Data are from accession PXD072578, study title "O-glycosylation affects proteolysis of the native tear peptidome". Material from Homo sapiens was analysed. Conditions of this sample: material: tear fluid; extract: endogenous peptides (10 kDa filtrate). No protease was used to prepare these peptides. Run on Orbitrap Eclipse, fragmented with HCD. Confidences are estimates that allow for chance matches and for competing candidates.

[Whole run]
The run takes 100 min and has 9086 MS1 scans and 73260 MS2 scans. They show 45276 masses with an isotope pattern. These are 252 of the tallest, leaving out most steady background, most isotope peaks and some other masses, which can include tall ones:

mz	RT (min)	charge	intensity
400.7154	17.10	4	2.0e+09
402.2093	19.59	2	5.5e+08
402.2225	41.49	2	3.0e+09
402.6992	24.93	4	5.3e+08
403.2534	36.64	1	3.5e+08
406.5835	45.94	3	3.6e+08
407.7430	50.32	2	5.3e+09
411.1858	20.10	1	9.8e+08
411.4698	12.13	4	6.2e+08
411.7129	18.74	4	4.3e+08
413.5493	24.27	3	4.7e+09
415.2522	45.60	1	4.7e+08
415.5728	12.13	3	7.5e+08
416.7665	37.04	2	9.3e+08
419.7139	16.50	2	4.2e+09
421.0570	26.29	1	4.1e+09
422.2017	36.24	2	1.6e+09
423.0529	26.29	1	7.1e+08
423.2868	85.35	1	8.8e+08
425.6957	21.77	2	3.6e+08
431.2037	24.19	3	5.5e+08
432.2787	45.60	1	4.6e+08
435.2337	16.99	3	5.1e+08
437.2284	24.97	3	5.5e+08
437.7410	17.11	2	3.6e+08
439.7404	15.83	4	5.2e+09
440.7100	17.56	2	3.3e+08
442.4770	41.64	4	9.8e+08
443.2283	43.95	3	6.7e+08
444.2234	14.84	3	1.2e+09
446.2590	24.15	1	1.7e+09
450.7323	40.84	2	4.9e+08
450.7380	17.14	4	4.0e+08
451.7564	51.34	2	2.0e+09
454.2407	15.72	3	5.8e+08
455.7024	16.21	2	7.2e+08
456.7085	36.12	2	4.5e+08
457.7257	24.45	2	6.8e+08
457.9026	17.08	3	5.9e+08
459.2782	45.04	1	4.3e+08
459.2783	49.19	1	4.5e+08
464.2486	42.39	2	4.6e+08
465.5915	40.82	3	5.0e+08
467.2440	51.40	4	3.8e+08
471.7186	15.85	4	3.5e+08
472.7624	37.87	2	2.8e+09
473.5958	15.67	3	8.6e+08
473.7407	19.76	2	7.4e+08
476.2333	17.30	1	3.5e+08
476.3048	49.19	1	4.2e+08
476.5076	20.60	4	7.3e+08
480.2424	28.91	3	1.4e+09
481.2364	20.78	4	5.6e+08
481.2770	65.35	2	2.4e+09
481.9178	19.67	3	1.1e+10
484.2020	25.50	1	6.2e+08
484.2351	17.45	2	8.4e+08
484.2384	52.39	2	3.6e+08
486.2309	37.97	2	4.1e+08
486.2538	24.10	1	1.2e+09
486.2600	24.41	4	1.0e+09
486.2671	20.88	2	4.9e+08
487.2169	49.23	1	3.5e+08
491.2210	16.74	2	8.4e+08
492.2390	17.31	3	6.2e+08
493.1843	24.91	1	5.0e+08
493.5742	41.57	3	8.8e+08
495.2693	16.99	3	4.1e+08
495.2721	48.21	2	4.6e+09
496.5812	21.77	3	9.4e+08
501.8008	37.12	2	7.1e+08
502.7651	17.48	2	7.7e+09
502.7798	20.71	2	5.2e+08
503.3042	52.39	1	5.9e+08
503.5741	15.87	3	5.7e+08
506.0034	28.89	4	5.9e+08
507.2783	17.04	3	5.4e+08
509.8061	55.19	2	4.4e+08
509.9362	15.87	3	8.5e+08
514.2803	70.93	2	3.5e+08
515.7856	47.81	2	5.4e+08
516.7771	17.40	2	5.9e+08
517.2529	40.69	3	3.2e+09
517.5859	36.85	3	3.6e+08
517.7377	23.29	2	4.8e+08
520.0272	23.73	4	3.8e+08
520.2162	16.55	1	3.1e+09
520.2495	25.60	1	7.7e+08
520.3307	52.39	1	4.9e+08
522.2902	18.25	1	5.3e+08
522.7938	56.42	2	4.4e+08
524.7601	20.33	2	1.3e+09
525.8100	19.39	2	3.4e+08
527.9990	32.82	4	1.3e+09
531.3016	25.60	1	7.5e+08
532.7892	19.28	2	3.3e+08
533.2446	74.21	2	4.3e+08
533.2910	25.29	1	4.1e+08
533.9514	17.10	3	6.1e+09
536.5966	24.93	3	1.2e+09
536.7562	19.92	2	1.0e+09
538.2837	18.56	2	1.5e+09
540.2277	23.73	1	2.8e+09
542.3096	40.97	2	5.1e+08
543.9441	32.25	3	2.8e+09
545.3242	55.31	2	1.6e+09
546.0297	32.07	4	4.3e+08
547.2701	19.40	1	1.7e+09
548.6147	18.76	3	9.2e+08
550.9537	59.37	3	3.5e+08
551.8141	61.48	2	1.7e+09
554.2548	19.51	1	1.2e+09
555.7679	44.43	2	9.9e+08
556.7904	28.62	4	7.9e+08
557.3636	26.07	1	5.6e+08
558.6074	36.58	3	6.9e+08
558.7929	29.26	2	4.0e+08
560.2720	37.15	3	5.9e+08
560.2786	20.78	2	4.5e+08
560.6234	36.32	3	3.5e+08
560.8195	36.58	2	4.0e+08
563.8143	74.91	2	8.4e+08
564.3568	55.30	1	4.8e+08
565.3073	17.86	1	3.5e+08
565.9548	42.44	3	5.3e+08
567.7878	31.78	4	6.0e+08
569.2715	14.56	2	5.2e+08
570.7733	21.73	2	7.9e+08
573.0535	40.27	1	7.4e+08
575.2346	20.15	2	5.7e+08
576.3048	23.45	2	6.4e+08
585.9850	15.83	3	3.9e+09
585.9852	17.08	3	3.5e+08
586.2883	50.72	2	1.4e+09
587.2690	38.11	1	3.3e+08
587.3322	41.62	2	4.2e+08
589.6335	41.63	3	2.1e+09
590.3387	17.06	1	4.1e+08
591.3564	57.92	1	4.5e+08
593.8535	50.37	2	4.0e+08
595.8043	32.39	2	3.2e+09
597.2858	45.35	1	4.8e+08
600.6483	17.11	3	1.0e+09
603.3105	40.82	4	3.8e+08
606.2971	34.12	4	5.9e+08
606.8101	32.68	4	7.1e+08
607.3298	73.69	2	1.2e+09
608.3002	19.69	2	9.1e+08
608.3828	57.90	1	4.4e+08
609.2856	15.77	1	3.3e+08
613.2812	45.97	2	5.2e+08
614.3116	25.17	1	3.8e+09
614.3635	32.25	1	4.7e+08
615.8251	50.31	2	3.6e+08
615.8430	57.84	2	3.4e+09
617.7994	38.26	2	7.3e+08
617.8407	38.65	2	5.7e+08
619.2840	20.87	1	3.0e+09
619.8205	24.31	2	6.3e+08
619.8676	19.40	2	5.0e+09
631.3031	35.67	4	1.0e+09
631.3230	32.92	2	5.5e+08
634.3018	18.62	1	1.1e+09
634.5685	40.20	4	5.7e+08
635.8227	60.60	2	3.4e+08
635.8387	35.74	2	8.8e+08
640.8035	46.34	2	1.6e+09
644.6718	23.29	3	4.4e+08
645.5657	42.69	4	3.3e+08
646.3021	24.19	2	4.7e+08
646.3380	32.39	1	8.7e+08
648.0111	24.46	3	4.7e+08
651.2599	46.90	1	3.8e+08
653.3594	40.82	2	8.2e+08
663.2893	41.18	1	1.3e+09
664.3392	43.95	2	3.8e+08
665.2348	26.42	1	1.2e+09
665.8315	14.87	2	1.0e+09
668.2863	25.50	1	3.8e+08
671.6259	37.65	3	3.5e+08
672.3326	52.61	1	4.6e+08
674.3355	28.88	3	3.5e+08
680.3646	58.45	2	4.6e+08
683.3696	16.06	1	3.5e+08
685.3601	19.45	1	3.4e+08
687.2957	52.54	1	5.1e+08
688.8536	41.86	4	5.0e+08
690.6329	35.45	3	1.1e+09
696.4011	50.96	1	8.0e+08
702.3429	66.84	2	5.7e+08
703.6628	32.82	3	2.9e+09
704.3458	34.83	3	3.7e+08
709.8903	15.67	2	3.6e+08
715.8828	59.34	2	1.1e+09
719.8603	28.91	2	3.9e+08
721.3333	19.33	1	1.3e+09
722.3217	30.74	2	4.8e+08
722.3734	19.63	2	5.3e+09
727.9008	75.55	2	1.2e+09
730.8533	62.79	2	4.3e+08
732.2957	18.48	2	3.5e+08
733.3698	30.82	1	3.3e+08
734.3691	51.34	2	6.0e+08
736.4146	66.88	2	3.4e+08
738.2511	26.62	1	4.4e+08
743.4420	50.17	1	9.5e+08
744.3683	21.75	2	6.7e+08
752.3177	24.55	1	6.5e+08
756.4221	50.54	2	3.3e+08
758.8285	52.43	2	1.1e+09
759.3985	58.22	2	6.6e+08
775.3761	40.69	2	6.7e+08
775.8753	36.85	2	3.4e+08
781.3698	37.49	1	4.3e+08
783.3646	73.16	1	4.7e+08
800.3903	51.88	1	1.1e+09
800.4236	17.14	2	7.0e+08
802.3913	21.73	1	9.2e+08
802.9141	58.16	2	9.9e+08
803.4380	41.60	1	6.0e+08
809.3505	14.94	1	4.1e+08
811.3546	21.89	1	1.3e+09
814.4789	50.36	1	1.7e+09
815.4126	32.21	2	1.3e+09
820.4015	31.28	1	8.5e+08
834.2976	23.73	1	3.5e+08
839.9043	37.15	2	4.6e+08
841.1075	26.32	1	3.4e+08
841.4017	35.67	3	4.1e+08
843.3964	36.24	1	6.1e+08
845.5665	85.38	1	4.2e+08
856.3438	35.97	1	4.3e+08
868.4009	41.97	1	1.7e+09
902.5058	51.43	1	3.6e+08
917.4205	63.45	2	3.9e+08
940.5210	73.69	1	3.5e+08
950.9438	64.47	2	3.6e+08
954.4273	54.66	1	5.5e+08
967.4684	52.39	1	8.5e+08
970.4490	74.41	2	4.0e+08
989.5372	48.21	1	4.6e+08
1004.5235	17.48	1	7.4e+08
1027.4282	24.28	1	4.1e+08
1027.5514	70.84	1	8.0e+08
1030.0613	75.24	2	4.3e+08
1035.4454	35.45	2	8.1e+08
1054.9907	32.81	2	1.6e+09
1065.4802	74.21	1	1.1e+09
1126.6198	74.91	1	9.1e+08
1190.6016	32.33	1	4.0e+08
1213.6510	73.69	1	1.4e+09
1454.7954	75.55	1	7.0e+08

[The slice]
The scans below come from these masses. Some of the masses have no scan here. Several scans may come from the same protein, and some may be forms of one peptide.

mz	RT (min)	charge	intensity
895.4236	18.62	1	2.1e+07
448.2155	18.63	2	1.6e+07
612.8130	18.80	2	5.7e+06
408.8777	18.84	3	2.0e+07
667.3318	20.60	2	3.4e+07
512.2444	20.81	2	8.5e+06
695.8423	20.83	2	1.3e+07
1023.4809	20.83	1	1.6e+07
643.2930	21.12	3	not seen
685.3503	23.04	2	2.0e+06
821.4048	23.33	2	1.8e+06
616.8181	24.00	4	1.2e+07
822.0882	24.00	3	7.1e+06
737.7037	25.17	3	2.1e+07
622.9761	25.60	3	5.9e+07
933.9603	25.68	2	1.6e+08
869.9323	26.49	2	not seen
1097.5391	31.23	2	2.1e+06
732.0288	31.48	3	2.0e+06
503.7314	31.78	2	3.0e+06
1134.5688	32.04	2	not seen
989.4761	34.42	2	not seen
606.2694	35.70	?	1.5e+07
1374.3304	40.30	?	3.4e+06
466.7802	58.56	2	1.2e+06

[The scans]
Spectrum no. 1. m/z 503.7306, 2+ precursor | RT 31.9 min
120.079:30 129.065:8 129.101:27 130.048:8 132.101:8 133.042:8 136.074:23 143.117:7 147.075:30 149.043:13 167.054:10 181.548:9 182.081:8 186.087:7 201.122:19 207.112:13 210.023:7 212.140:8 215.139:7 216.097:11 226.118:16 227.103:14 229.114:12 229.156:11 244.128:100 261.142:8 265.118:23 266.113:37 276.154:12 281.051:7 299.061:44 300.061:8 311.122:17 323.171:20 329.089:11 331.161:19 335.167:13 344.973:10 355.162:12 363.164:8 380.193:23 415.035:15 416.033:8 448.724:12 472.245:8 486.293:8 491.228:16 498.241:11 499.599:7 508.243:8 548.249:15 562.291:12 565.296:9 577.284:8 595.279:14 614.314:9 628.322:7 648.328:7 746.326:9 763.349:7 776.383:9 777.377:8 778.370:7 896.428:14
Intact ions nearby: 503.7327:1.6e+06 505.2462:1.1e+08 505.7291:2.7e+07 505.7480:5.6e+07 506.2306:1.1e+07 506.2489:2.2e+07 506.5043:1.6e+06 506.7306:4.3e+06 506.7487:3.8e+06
Best match: [Gln->pyro-Glu]-QGPPQGQSPQ
P(correct): 0.99
Competing matches: none found
Source protein: Salivary acidic proline-rich phosphoprotein 1/2 (PRH1, P02810)
Peaks accounted for:
  147.075 y1+
  244.128 y2+
  331.161 y3+
  266.113 b3+
  363.164 b4+
  491.228 b5+
  548.249 b6+
  763.349 b8+
  129.065 y1-H2O+
  130.048 y1-NH3+
  226.118 y2-H2O+
  227.103 y2-NH3+
  323.171 internal PPQ
  380.193 internal GPPQ
  595.279 internal PPQGQS

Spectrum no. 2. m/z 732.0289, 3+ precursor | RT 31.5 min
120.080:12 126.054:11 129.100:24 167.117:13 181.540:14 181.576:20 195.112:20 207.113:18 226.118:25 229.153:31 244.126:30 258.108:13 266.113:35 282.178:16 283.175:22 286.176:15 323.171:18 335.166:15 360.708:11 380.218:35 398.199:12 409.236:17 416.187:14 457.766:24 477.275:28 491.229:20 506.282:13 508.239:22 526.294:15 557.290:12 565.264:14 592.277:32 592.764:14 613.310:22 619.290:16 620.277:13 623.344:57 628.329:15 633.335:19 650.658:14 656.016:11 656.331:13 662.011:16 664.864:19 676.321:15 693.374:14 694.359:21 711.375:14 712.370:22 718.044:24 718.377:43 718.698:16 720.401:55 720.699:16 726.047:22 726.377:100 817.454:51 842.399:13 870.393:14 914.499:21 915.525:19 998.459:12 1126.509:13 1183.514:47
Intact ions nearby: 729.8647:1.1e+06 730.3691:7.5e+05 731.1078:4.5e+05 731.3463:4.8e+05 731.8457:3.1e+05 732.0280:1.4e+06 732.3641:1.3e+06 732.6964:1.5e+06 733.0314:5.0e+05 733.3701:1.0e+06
Best match: [Gln->pyro-Glu]-QGPPQQGGHQQGPPPPPPGKPQ
P(correct): 0.99
Competing matches: none found
Source protein: Salivary acidic proline-rich phosphoprotein 1/2 (PRH1, P02810)
Peaks accounted for:
  244.126 y2+
  526.294 y5+
  623.344 y6+
  720.401 y7+
  360.708 y7++
  817.454 y8+
  409.236 y8++
  914.499 y9+
  457.766 y9++
  506.282 y10++
  266.113 b3+
  491.229 b5+
  619.290 b6+
  870.393 b9+
  998.459 b10+
  1126.509 b11+
  1183.514 b12+
  592.277 b12++
  226.118 y2-H2O+
  283.175 internal PGK
  323.171 internal PPQ

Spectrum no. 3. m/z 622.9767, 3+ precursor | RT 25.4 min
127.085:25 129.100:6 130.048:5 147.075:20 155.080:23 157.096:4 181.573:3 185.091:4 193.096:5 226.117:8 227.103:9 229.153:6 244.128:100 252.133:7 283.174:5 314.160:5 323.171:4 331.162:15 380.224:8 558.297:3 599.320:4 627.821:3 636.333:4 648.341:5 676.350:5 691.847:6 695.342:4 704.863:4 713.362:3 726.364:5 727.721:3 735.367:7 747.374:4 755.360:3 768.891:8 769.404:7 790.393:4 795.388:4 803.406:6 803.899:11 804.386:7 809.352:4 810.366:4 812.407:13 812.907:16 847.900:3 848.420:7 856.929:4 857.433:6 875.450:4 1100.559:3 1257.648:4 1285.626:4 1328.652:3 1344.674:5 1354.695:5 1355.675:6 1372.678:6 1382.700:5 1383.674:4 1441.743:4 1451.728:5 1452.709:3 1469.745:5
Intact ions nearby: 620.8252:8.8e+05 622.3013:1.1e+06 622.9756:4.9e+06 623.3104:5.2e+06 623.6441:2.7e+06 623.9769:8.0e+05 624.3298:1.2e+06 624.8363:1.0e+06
Against scan 1, the neutral mass is about 860.46 Da heavier. Recurring here: scan 1's y1+, y2+ and y3+.
Best match: GPPPQGGRPQGPPQGQSPQ
P(correct): 0.90
Competing matches: none found
Source protein: Salivary acidic proline-rich phosphoprotein 1/2 (PRH1, P02810)
Peaks accounted for:
  147.075 y1+
  244.128 y2+
  331.162 y3+
  856.929 y17++
  155.080 b2+
  252.133 b3+
  676.350 b14++
  704.863 b15++
  768.891 b16++
  812.407 b17++
  130.048 y1-NH3+
  226.117 y2-H2O+
  227.103 y2-NH3+
  1372.678 y14-H2O+
  848.420 y17-NH3++
  803.406 b17-H2O++
  803.899 b17-NH3++
  127.085 a2+
  157.096 internal SP-CO
  185.091 internal SP
  323.171 internal PPQ
  812.907 b17++ iso1
  857.433 y17++ iso1

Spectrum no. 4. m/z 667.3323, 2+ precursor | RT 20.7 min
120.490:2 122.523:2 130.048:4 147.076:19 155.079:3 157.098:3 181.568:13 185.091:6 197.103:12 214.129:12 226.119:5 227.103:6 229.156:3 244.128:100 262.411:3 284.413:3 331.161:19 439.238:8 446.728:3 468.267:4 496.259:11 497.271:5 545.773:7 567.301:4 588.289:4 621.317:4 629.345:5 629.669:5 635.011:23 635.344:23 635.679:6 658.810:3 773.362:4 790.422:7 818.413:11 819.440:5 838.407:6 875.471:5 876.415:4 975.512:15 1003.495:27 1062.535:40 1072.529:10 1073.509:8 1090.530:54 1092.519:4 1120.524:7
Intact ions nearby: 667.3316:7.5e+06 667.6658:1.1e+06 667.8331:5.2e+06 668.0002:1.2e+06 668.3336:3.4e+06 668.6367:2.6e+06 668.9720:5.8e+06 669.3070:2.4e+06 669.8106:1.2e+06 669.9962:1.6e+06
Relative to scan 3, the neutral mass is about 533.26 Da lighter. Recurring here: scan 3's y1+, y2+ and y3+. Moved by the same mass, divided by the ion's charge: scan 3's b17++ to 545.773 (b11++ here).
Best match: GRPQGPPQGQSPQ
P(correct): 0.99
Competing matches: none found
Source protein: Salivary acidic proline-rich phosphoprotein 1/2 (PRH1, P02810)
Peaks accounted for:
  147.076 y1+
  244.128 y2+
  331.161 y3+
  838.407 y8+
  1120.524 y11+
  214.129 b2+
  439.238 b4+
  496.259 b5+
  818.413 b8+
  1003.495 b10+
  1090.530 b11+
  545.773 b11++
  130.048 y1-NH3+
  226.119 y2-H2O+
  227.103 y2-NH3+
  197.103 b2-NH3+
  1072.529 b11-H2O+
  1073.509 b11-NH3+
  468.267 a5+
  790.422 a8+
  975.512 a10+
  1062.535 a11+
  658.810 prec-NH3++
  155.079 internal GP
  157.098 internal SP-CO
  185.091 internal SP

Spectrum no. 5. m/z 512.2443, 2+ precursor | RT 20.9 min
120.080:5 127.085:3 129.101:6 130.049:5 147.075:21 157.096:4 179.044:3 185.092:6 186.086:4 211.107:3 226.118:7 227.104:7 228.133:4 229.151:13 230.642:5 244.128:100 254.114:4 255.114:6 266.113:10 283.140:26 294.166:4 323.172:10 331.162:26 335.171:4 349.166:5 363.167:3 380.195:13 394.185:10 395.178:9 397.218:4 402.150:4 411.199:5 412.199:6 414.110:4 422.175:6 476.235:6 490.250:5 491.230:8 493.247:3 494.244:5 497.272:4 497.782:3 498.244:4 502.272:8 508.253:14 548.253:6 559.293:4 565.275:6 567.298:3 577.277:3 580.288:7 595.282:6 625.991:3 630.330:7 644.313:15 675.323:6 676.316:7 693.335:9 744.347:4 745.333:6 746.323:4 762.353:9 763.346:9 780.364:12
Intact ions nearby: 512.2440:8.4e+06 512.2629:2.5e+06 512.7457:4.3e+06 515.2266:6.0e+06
Against scan 1, this peptide measures about 17.03 Da heavier. The peaks in common include scan 1's y1+, y2+ and y3+. Moved by the same mass: scan 1's b3+ to 283.140, b4+ to 380.195, b5+ to 508.253, b6+ to 565.275, b8+ to 780.364.
Best match: QGPPQGQSPQ
P(correct): 0.99
Competing matches: none found
Source protein: Salivary acidic proline-rich phosphoprotein 1/2 (PRH1, P02810)
Peaks accounted for:
  147.075 y1+
  244.128 y2+
  331.162 y3+
  186.086 b2+
  283.140 b3+
  380.195 b4+
  508.253 b5+
  565.275 b6+
  693.335 b7+
  780.364 b8+
  130.049 y1-NH3+
  226.118 y2-H2O+
  227.104 y2-NH3+
  266.113 b3-NH3+
  363.167 b4-NH3+
  490.250 b5-H2O+
  491.230 b5-NH3+
  548.253 b6-NH3+
  675.323 b7-H2O+
  676.316 b7-NH3+
  762.353 b8-H2O+
  763.346 b8-NH3+
  157.096 internal SP-CO
  185.092 internal SP
  323.172 internal PPQ
  411.199 internal PQGQ
  595.282 internal PPQGQS

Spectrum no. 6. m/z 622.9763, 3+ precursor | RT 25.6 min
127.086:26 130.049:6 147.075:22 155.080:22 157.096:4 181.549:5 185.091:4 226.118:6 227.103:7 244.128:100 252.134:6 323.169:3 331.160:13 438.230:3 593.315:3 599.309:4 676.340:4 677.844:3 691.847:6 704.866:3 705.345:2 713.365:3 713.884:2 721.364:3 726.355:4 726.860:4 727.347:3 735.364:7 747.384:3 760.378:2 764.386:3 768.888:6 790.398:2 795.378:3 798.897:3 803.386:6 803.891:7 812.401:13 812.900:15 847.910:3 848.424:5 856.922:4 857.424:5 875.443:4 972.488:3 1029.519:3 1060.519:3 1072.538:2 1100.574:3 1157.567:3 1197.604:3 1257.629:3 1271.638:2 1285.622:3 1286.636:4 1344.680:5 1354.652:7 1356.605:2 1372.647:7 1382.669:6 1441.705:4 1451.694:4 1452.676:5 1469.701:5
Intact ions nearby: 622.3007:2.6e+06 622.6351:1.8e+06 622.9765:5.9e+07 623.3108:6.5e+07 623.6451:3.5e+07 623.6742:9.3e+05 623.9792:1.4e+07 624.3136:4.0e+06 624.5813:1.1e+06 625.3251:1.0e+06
Same precursor as scan 3 and at about the same time. Recurring here: that scan's b14++, b15++, b16++, b17++, y1+, y2+, y3+ and y17++.
Best match: GPPPQGGRPQGPPQGQSPQ
P(correct): 0.98
Competing matches: none found
Source protein: Salivary acidic proline-rich phosphoprotein 1/2 (PRH1, P02810)
Peaks accounted for:
  147.075 y1+
  244.128 y2+
  331.160 y3+
  856.922 y17++
  155.080 b2+
  252.134 b3+
  747.384 b8+
  972.488 b10+
  1029.519 b11+
  676.340 b14++
  704.866 b15++
  768.888 b16++
  812.401 b17++
  130.049 y1-NH3+
  226.118 y2-H2O+
  227.103 y2-NH3+
  1372.647 y14-H2O+
  847.910 y17-H2O++
  848.424 y17-NH3++
  760.378 b16-NH3++
  803.386 b17-H2O++
  803.891 b17-NH3++
  127.086 a2+
  157.096 internal SP-CO
  185.091 internal SP
  323.169 internal PPQ
  593.315 internal PPQGGR
  812.900 b17++ iso1
  857.424 y17++ iso1

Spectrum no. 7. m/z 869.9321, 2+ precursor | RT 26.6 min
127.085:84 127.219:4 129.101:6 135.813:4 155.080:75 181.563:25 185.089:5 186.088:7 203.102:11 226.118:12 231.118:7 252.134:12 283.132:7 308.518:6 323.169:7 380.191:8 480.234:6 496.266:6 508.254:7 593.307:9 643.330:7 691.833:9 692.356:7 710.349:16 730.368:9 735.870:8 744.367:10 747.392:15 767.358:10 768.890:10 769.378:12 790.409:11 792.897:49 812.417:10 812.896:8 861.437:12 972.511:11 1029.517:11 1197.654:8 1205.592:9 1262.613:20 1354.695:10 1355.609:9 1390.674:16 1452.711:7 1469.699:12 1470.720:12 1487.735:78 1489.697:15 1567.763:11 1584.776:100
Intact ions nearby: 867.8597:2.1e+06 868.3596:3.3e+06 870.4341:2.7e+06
Compared with scan 6, the neutral mass is about 128.06 Da lighter. Recurring here: that scan's b2+, b3+, b8+, b11+, b16++ and b17++. Shifted by that mass, divided by the ion's charge: scan 6's y3+ to 203.102 (y2+ here), y17++ to 792.897 (y16++ here).
Best match: GPPPQGGRPQGPPQGQSP
P(correct): 0.99
Competing matches: none found
Source protein: Salivary acidic proline-rich phosphoprotein 1/2 (PRH1, P02810)
Peaks accounted for:
  203.102 y2+
  710.349 y7+
  767.358 y8+
  1205.592 y12+
  1262.613 y13+
  1390.674 y14+
  1487.735 y15+
  744.367 y15++
  1584.776 y16+
  792.897 y16++
  155.080 b2+
  252.134 b3+
  747.392 b8+
  972.511 b10+
  1029.517 b11+
  768.890 b16++
  812.417 b17++
  185.089 y2-H2O+
  1469.699 y15-H2O+
  1470.720 y15-NH3+
  735.870 y15-NH3++
  1567.763 y16-NH3+
  730.368 b8-NH3+
  127.085 a2+
  861.437 prec-NH3++
  186.088 internal QG
  226.118 internal PQ
  323.169 internal PPQ
  380.191 internal PPQG

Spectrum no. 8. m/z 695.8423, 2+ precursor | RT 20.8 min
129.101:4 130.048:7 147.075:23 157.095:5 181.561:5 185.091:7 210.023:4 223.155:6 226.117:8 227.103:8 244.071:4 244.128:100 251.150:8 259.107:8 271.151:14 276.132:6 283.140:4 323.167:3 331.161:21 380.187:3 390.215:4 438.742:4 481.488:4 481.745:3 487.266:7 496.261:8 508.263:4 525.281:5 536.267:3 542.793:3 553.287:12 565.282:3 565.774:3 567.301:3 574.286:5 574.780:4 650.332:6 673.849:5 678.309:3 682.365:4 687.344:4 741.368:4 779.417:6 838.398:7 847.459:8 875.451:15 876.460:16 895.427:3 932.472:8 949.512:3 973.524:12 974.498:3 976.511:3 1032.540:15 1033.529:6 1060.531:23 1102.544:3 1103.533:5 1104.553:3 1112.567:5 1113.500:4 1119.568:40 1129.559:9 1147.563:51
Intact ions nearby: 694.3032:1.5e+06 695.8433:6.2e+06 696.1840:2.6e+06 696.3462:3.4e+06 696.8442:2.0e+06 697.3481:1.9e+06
Compared with scan 4, the neutral mass is about 57.02 Da heavier. Recurring here: scan 4's y1+, y2+, y3+ and y8+. Shifted by that mass: scan 4's b2+ to 271.151 (b3+ here), b4+ to 496.261 (b5+ here), b5+ to 553.287 (b6+ here), b8+ to 875.451 (b9+ here), b10+ to 1060.531 (b11+ here).
Best match: GGRPQGPPQGQSPQ
P(correct): 0.99
Competing matches: none found
Source protein: Salivary acidic proline-rich phosphoprotein 1/2 (PRH1, P02810)
Peaks accounted for:
  147.075 y1+
  244.128 y2+
  331.161 y3+
  838.398 y8+
  895.427 y9+
  271.151 b3+
  496.261 b5+
  553.287 b6+
  650.332 b7+
  875.451 b9+
  932.472 b10+
  1060.531 b11+
  1147.563 b12+
  574.286 b12++
  130.048 y1-NH3+
  226.117 y2-H2O+
  227.103 y2-NH3+
  1102.544 y11-H2O+
  1103.533 y11-NH3+
  536.267 b6-NH3+
  1129.559 b12-H2O+
  565.282 b12-H2O++
  565.774 b12-NH3++
  847.459 a9+
  1032.540 a11+
  1119.568 a12+
  687.344 prec-NH3++
  157.095 internal SP-CO
  185.091 internal SP
  283.140 internal PQG
  876.460 b9+ iso1

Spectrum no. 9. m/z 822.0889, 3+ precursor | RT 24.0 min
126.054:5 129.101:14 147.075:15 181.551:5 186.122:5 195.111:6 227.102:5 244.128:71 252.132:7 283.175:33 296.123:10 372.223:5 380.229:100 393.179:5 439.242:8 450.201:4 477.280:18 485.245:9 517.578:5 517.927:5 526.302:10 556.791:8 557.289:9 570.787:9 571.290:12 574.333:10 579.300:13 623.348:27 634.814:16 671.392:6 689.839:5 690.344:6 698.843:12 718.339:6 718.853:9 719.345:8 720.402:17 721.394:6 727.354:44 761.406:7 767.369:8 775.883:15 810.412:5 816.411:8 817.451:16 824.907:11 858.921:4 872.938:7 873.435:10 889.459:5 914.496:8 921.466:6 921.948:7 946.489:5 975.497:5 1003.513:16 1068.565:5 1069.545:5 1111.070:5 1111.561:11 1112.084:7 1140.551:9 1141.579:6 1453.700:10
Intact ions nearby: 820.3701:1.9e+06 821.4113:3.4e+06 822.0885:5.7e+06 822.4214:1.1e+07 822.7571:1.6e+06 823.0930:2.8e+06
Compared with scan 2, this peptide measures about 270.18 Da heavier. The peaks in common include that scan's y2+, y5+, y6+, y7+, y8+ and y9+. Shifted by that mass, divided by the ion's charge: that scan's b5+ to 761.406 (b7+ here), b6+ to 889.459 (b8+ here), b9+ to 1140.551 (b11+ here), b12+ to 1453.700 (b14+ here), b12++ to 727.354 (b14++ here).
Best match: RPQGPPQQGGHQQGPPPPPPGKPQ
P(correct): 0.99
Competing matches: none found
Source protein: Salivary acidic proline-rich phosphoprotein 1/2 (PRH1, P02810)
Peaks accounted for:
  147.075 y1+
  244.128 y2+
  372.223 y3+
  526.302 y5+
  623.348 y6+
  720.402 y7+
  817.451 y8+
  914.496 y9+
  1068.565 y11+
  439.242 b4+
  761.406 b7+
  889.459 b8+
  946.489 b9+
  1003.513 b10+
  1140.551 b11+
  570.787 b11++
  634.814 b12++
  698.843 b13++
  1453.700 b14+
  727.354 b14++
  775.883 b15++
  872.938 b17++
  921.466 b18++
  1111.070 b22++
  227.102 y2-NH3+
  689.839 b13-H2O++
  690.344 b13-NH3++
  718.339 b14-H2O++
  718.853 b14-NH3++
  767.369 b15-NH3++
  816.411 prec-NH3+++
  186.122 internal GK
  195.111 internal PP
  252.132 internal GPP
  283.175 internal PGK
  380.229 internal PPGK
  477.280 internal PPPGK
  574.333 internal PPPPGK
  571.290 b11++ iso1
  873.435 b17++ iso1

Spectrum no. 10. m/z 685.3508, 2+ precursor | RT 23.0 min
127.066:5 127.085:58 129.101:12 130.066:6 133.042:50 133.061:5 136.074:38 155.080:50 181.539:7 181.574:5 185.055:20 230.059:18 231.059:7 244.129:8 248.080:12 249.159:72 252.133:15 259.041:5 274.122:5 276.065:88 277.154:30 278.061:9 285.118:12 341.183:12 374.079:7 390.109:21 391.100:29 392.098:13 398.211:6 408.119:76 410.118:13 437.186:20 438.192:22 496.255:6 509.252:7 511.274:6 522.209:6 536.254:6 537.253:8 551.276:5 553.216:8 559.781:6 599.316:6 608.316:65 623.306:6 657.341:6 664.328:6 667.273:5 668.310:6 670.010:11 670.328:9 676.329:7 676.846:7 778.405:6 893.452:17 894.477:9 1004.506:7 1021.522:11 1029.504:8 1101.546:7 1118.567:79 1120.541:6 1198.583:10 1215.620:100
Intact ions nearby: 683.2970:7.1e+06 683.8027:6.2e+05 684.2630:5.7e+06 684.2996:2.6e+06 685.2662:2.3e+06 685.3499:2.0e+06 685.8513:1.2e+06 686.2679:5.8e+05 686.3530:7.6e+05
Compared with scan 7, this peptide measures about 369.16 Da lighter. Shared peaks include scan 7's b2+, b3+ and b11+. Moved by the same mass, divided by the ion's charge: that scan's y7+ to 341.183 (y3+ here), y13+ to 893.452 (y9+ here), y14+ to 1021.522 (y10+ here), y15+ to 1118.567 (y11+ here), y15++ to 559.781 (y11++ here).
Best match: GPPPQGGRPQGPPQ
P(correct): 0.99
Competing matches: none found
Source protein: Salivary acidic proline-rich phosphoprotein 1/2 (PRH1, P02810)
Peaks accounted for:
  244.129 y2+
  341.183 y3+
  398.211 y4+
  623.306 y6+
  893.452 y9+
  1021.522 y10+
  1118.567 y11+
  559.781 y11++
  1215.620 y12+
  608.316 y12++
  155.080 b2+
  252.133 b3+
  1029.504 b11+
  1004.506 y10-NH3+
  1101.546 y11-NH3+
  551.276 y11-NH3++
  1198.583 y12-NH3+
  127.085 a2+
  676.846 prec-NH3++

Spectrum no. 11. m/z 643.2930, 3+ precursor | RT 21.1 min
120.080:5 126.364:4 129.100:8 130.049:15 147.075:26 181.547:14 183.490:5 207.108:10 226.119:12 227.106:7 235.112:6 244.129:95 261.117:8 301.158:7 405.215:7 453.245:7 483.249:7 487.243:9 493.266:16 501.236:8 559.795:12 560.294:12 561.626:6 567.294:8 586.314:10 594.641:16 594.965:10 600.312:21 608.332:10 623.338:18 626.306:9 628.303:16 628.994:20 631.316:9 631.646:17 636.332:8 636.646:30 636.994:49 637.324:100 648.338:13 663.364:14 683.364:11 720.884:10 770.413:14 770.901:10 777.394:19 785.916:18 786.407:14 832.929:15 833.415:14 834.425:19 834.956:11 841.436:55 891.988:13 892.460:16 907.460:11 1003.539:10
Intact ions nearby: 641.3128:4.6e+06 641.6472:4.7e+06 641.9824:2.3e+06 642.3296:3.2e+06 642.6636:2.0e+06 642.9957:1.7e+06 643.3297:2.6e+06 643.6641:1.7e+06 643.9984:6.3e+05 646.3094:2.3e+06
Best match: EALHELAQEM[Oxidation]EGSDKPQ
P(correct): 0.90
Competing matches: none found
Source protein: Endothelin-converting enzyme-like 1 (ECEL1, O95672)
Peaks accounted for:
  147.075 y1+
  244.129 y2+
  487.243 y4+
  631.316 y6+
  226.119 b4++
  892.460 b8+
  130.049 y1-NH3+
  227.106 y2-NH3+

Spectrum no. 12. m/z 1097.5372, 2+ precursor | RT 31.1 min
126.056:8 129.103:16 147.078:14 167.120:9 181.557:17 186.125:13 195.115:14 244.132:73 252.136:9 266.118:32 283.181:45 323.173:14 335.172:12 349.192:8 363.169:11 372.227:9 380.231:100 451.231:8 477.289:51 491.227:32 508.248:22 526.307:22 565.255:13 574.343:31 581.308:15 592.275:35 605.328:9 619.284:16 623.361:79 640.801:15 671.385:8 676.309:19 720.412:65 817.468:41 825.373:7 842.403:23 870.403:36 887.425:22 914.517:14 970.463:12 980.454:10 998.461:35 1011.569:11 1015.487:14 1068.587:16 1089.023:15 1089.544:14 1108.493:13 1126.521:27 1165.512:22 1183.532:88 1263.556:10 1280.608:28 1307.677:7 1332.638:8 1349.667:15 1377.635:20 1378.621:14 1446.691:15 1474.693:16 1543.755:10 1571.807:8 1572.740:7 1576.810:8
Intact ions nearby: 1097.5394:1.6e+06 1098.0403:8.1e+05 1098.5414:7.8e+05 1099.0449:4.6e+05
The same neutral mass as scan 2, at another charge and at about the same time. Recurring here: scan 2's b11+, b12+, b12++, y2+, y5+, y7+, y8+ and y9+.
Best match: [Gln->pyro-Glu]-QGPPQQGGHQQGPPPPPPGKPQ
P(correct): 0.99
Competing matches: none found
Source protein: Salivary acidic proline-rich phosphoprotein 1/2 (PRH1, P02810)
Peaks accounted for:
  147.078 y1+
  244.132 y2+
  372.227 y3+
  526.307 y5+
  623.361 y6+
  720.412 y7+
  817.468 y8+
  914.517 y9+
  1011.569 y10+
  1068.587 y11+
  266.118 b3+
  363.169 b4+
  491.227 b5+
  619.284 b6+
  676.309 b7+
  870.403 b9+
  998.461 b10+
  1126.521 b11+
  1183.532 b12+
  592.275 b12++
  1280.608 b13+
  640.801 b13++
  1377.635 b14+
  1474.693 b15+
  1307.677 y13-NH3+
  980.454 b10-H2O+
  1108.493 b11-H2O+
  1165.512 b12-H2O+
  1263.556 b13-NH3+
  1015.487 b21-H2O++
  335.172 a4+
  842.403 a9+
  970.463 a10+
  1446.691 a15+
  1089.023 prec-NH3++
  167.120 internal PP-CO
  186.125 internal GK
  195.115 internal PP
  252.136 internal GPP
  283.181 internal PGK
  323.173 internal PPQ
  349.192 internal GPPP
  380.231 internal PPGK
  451.231 internal PPQQ
  477.289 internal PPPGK
  574.343 internal PPPPGK

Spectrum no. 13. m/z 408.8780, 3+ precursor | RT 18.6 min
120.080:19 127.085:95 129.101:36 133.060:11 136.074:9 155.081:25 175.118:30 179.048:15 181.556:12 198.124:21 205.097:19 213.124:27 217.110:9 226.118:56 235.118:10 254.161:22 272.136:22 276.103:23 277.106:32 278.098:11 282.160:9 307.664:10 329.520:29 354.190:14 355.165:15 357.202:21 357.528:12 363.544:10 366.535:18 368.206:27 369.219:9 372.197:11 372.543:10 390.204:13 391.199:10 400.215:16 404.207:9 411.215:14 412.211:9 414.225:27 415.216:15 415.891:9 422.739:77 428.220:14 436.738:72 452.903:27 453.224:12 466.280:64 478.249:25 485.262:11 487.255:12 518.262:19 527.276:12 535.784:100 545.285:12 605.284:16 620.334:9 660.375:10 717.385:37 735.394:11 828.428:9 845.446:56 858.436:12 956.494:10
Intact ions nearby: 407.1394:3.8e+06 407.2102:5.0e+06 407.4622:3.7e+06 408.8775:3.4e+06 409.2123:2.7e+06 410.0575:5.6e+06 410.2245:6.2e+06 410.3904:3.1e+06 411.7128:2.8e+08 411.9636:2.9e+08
Best match: GPPQQGGHPRPP
P(correct): 0.99
Competing matches: none found
Source protein: Salivary acidic proline-rich phosphoprotein 1/2 (PRH1, P02810)
Peaks accounted for:
  213.124 y2+
  369.219 y3+
  466.280 y4+
  660.375 y6+
  717.385 y7+
  845.446 y8+
  487.255 y9++
  535.784 y10++
  155.081 b2+
  828.428 y8-NH3+
  956.494 y9-NH3+
  527.276 y10-NH3++
  127.085 a2+
  605.284 internal PQQGGH

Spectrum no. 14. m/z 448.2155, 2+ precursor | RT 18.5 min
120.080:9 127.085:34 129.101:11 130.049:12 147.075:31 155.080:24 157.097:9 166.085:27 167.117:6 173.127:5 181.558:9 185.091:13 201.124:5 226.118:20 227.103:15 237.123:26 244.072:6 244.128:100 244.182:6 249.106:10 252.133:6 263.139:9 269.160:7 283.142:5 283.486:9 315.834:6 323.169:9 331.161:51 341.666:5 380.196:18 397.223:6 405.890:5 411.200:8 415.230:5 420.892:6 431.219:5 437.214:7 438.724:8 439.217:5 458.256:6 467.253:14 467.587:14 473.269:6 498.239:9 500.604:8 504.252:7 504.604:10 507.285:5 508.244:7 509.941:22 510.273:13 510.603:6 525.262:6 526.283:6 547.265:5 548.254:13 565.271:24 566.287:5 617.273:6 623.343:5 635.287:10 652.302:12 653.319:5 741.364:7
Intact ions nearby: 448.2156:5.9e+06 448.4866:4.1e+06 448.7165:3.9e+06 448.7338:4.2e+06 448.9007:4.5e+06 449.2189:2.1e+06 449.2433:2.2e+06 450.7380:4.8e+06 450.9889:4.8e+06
Compared with scan 5, this peptide measures about 128.06 Da lighter. The peaks in common include that scan's y1+, y2+ and y3+. Moved by the same mass: that scan's b3+ to 155.080 (b2+ here), b4+ to 252.133 (b3+ here), b5+ to 380.196 (b4+ here), b6+ to 437.214 (b5+ here), b7+ to 565.271 (b6+ here).
Best match: GPPQGQSPQ
P(correct): 0.99
Competing matches: none found
Source protein: Salivary acidic proline-rich phosphoprotein 1/2 (PRH1, P02810)
Peaks accounted for:
  147.075 y1+
  244.128 y2+
  331.161 y3+
  155.080 b2+
  252.133 b3+
  380.196 b4+
  437.214 b5+
  565.271 b6+
  652.302 b7+
  130.049 y1-NH3+
  226.118 y2-H2O+
  227.103 y2-NH3+
  547.265 b6-H2O+
  548.254 b6-NH3+
  635.287 b7-NH3+
  127.085 a2+
  439.217 prec-H2O++
  157.097 internal SP-CO
  185.091 internal SP
  323.169 internal PPQ
  411.200 internal PQGQ

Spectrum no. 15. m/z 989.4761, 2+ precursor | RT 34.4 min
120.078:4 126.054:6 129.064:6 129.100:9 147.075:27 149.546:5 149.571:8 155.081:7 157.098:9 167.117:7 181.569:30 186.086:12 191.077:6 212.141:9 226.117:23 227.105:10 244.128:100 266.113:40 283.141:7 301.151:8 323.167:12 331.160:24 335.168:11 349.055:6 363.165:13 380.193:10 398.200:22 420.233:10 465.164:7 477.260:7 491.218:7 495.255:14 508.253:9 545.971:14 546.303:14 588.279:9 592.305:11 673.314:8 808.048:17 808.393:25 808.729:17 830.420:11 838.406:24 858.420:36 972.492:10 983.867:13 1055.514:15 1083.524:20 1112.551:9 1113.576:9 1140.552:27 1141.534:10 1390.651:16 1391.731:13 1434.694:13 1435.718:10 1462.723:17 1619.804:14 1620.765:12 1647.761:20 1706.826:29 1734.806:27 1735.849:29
Against scan 1, the neutral mass is about 971.49 Da heavier. Shared peaks include that scan's b3+, b4+, y1+, y2+ and y3+. Shifted by that mass: scan 1's b5+ to 1462.723 (b15+ here), b8+ to 1734.806 (b18+ here).
Best match: [Gln->pyro-Glu]-QGPPPQGGRPQGPPQGQSPQ
P(correct): 0.99
Competing matches: none found
Source protein: Salivary acidic proline-rich phosphoprotein 1/2 (PRH1, P02810)
Peaks accounted for:
  147.075 y1+
  244.128 y2+
  331.160 y3+
  838.406 y8+
  808.393 y16++
  266.113 b3+
  363.165 b4+
  588.279 b6+
  858.420 b9+
  1083.524 b11+
  1140.552 b12+
  1462.723 b15+
  1734.806 b18+
  129.064 y1-H2O+
  226.117 y2-H2O+
  227.105 y2-NH3+
  335.168 a4+
  830.420 a9+
  1112.551 a12+
  1706.826 a18+
  155.081 internal GP
  186.086 internal QG
  283.141 internal PQG
  380.193 internal PPQG
  508.253 internal PPQGQ

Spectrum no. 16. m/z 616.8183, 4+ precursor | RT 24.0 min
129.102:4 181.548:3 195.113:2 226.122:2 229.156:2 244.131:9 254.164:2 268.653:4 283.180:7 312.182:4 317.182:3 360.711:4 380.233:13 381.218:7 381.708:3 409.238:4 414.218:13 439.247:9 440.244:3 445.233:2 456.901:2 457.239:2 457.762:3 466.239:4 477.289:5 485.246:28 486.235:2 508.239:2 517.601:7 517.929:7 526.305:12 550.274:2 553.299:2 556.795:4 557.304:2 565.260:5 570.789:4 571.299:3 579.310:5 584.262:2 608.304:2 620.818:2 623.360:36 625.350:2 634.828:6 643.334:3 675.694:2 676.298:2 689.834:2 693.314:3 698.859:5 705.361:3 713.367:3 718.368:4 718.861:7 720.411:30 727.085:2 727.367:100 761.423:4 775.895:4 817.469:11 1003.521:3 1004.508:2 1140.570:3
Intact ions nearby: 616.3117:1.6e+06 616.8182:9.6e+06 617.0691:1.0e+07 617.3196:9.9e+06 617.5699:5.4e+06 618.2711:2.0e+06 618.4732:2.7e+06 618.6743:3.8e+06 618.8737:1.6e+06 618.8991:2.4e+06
Same neutral mass as scan 9, at another charge and at about the same time. The peaks in common include that scan's b13++, b14++, b15++, y2+, y5+, y6+, y7+ and y8+.
Best match: RPQGPPQQGGHQQGPPPPPPGKPQ
P(correct): 0.99
Competing matches: none found
Source protein: Salivary acidic proline-rich phosphoprotein 1/2 (PRH1, P02810)
Peaks accounted for:
  244.131 y2+
  526.305 y5+
  623.360 y6+
  312.182 y6++
  720.411 y7+
  360.711 y7++
  817.469 y8+
  409.238 y8++
  457.762 y9++
  254.164 b2+
  439.247 b4+
  268.653 b5++
  317.182 b6++
  761.423 b7+
  381.218 b7++
  445.233 b8++
  1003.521 b10+
  1140.570 b11+
  570.789 b11++
  634.828 b12++
  698.859 b13++
  466.239 b13+++
  727.367 b14++
  485.246 b14+++
  775.895 b15++
  517.601 b15+++
  226.122 y2-H2O+
  718.368 b14-H2O++
  718.861 b14-NH3++
  283.180 internal PGK
  380.233 internal PPGK
  477.289 internal PPPGK

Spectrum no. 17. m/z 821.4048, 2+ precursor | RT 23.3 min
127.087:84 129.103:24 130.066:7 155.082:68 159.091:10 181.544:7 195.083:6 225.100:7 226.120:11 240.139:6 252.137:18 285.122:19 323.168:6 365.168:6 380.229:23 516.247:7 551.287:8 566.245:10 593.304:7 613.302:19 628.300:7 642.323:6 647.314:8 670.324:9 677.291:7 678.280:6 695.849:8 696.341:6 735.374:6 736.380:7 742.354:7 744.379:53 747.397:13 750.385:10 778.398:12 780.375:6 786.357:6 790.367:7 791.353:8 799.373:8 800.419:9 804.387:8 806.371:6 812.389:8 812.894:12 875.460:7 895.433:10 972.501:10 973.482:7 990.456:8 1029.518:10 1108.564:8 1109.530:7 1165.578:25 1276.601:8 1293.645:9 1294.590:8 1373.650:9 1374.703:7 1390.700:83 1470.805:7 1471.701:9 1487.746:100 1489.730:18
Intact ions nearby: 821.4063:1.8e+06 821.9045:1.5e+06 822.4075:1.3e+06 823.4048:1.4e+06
Relative to scan 7, this peptide measures about 97.05 Da lighter. The peaks in common include that scan's b2+, b3+, b8+, b10+ and b11+. Shifted by that mass, divided by the ion's charge: scan 7's y7+ to 613.302 (y6+ here), y13+ to 1165.578 (y12+ here), y14+ to 1293.645 (y13+ here), y15+ to 1390.700 (y14+ here), y15++ to 695.849 (y14++ here).
Best match: GPPPQGGRPQGPPQGQS
P(correct): 0.99
Competing matches: none found
Source protein: Salivary acidic proline-rich phosphoprotein 1/2 (PRH1, P02810)
Peaks accounted for:
  516.247 y5+
  613.302 y6+
  670.324 y7+
  895.433 y9+
  1108.564 y11+
  1165.578 y12+
  1293.645 y13+
  647.314 y13++
  1390.700 y14+
  695.849 y14++
  1487.746 y15+
  744.379 y15++
  155.082 b2+
  252.137 b3+
  747.397 b8+
  972.501 b10+
  1029.518 b11+
  780.375 y8-H2O+
  1276.601 y13-NH3+
  1373.650 y14-NH3+
  735.374 y15-H2O++
  696.341 b15-NH3++
  127.087 a2+
  812.894 prec-NH3++
  226.120 internal PQ

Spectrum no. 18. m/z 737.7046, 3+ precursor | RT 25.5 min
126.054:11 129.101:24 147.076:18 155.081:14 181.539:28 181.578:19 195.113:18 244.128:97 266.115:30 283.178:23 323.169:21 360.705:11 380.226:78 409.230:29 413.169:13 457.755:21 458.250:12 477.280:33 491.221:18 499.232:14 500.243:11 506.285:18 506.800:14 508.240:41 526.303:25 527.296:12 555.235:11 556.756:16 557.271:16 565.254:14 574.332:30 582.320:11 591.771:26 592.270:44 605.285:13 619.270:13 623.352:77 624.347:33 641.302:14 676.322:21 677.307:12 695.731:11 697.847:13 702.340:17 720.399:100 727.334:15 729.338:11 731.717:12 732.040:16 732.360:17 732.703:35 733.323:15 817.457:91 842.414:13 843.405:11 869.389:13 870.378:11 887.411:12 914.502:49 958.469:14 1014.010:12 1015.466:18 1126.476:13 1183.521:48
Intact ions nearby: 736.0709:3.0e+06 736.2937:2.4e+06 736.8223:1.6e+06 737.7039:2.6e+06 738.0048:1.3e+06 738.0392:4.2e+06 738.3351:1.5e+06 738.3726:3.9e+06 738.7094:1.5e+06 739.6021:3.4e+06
Against scan 2, the neutral mass is about 17.03 Da heavier. Shared peaks include scan 2's y6+, y7+, y7++, y8+, y8++, y9+, y9++ and y10++. Moved by the same mass: scan 2's b9+ to 887.411, b10+ to 1015.466.
Best match: QGPPQQGGHQQGPPPPPPGKPQ
P(correct): 0.90
Competing matches: none found
Source protein: Salivary acidic proline-rich phosphoprotein 1/2 (PRH1, P02810)
Peaks accounted for:
  147.076 y1+
  244.128 y2+
  526.303 y5+
  623.352 y6+
  720.399 y7+
  360.705 y7++
  817.457 y8+
  409.230 y8++
  914.502 y9+
  457.755 y9++
  506.285 y10++
  887.411 b9+
  1015.466 b10+
  508.240 b10++
  843.405 b17++
  266.115 b3-NH3+
  491.221 b5-NH3+
  733.323 b8-NH3+
  869.389 b9-H2O+
  870.378 b9-NH3+
  499.232 b10-H2O++
  1183.521 b12-NH3+
  591.771 b12-H2O++
  592.270 b12-NH3++
  732.040 prec-NH3+++
  155.081 internal GP
  195.113 internal PP
  323.169 internal PPQ
  380.226 internal PPGK
  477.280 internal PPPGK
  574.332 internal PPPPGK

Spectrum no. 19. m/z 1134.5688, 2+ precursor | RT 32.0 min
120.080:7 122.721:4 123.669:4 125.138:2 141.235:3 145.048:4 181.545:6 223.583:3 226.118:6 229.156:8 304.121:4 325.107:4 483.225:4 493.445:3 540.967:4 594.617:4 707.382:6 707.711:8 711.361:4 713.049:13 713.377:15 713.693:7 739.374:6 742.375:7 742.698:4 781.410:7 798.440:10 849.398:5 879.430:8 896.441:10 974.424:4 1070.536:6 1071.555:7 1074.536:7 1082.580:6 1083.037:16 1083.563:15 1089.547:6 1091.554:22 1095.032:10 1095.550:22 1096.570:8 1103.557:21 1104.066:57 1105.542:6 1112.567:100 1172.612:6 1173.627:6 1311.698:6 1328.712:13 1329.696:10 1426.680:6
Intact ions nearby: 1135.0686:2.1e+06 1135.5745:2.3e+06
Best match: no reliable match

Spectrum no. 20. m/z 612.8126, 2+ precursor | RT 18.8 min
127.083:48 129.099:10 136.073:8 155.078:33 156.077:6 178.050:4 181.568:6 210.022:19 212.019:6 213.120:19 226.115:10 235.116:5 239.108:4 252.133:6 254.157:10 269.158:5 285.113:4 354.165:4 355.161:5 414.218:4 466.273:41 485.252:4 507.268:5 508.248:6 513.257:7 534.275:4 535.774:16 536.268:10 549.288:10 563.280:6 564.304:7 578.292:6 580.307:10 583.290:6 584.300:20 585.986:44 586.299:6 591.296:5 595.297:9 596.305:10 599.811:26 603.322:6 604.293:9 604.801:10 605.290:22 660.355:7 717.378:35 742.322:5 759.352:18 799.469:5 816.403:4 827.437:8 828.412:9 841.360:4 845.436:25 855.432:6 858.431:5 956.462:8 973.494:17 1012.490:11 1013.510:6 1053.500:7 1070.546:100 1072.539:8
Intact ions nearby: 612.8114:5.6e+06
Same neutral mass as scan 13, in a different charge state and at about the same time. The peaks in common include that scan's b2+, y2+, y4+, y7+, y8+ and y10++.
Best match: GPPQQGGHPRPP
P(correct): 0.99
Competing matches: none found
Source protein: Salivary acidic proline-rich phosphoprotein 1/2 (PRH1, P02810)
Peaks accounted for:
  213.120 y2+
  466.273 y4+
  660.355 y6+
  717.378 y7+
  845.436 y8+
  973.494 y9+
  1070.546 y10+
  535.774 y10++
  584.300 y11++
  155.078 b2+
  252.133 b3+
  508.248 b5+
  759.352 b8+
  1012.490 b10+
  586.299 y5-NH3+
  828.412 y8-NH3+
  956.462 y9-NH3+
  742.322 b8-NH3+
  604.293 prec-NH3++
  235.116 internal HP

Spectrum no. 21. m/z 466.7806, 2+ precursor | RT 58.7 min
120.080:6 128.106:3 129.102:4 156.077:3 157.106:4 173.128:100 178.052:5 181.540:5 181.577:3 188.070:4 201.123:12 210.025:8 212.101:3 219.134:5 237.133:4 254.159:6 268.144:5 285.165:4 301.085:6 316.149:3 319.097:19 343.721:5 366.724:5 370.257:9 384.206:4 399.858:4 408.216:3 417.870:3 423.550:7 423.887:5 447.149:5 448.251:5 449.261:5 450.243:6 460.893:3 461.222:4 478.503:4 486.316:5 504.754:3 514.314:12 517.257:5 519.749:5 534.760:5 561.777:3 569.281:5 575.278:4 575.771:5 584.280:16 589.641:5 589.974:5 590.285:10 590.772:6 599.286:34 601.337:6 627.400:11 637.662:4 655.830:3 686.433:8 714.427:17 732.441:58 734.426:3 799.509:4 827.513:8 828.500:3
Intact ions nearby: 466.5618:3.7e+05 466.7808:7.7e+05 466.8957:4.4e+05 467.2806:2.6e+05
Best match: RPFLSIIS
P(correct): 0.70
Competing matches: none found
Source protein: Cell migration-inducing and hyaluronan-binding protein (CEMIP, Q8WUJ3), if the peptide is right
Peaks accounted for:
  219.134 y2+
  254.159 b2+
  514.314 b4+
  601.337 b5+
  714.427 b6+
  827.513 b7+
  201.123 y2-H2O+
  237.133 b2-NH3+
  384.206 b3-NH3+
  486.316 a4+
  686.433 a6+
  120.080 imm F

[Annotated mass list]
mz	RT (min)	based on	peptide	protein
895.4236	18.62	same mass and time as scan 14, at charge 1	GPPQGQSPQ	PRH1
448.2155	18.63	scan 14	GPPQGQSPQ	PRH1
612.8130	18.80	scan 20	GPPQQGGHPRPP	PRH1
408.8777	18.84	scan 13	GPPQQGGHPRPP	PRH1
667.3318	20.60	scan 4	GRPQGPPQGQSPQ	PRH1
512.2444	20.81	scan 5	QGPPQGQSPQ	PRH1
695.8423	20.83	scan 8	GGRPQGPPQGQSPQ	PRH1
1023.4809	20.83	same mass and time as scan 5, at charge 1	QGPPQGQSPQ	PRH1
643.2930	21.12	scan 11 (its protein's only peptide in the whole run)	EALHELAQEM[Oxidation]EGSDKPQ	ECEL1 (rests on one peptide)
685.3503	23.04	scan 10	GPPPQGGRPQGPPQ	PRH1
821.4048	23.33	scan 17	GPPPQGGRPQGPPQGQS	PRH1
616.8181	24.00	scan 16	RPQGPPQQGGHQQGPPPPPPGKPQ	PRH1
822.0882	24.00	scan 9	RPQGPPQQGGHQQGPPPPPPGKPQ	PRH1
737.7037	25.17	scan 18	QGPPQQGGHQQGPPPPPPGKPQ	PRH1
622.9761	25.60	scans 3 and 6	GPPPQGGRPQGPPQGQSPQ	PRH1
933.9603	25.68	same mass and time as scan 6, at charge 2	GPPPQGGRPQGPPQGQSPQ	PRH1
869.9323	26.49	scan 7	GPPPQGGRPQGPPQGQSP	PRH1
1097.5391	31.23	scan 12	[Gln->pyro-Glu]-QGPPQQGGHQQGPPPPPPGKPQ	PRH1
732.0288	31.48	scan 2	[Gln->pyro-Glu]-QGPPQQGGHQQGPPPPPPGKPQ	PRH1
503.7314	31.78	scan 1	[Gln->pyro-Glu]-QGPPQGQSPQ	PRH1
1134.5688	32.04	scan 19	unknown	-
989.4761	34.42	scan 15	[Gln->pyro-Glu]-QGPPPQGGRPQGPPQGQSPQ	PRH1
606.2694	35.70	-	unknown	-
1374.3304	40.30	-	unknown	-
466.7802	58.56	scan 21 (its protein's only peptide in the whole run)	RPFLSIIS (uncertain)	CEMIP, if the peptide is right (rests on one peptide)

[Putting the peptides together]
- Scans 1, 2, 3, 4, 5, 6, 7, 8, 9, 10, 12, 13, 14, 15, 16, 17, 18 and 20: 12 peptides of Salivary acidic proline-rich phosphoprotein 1/2 (PRH1, P02810). These scans cover residues 110-121 and 124-166 of its 166 residues.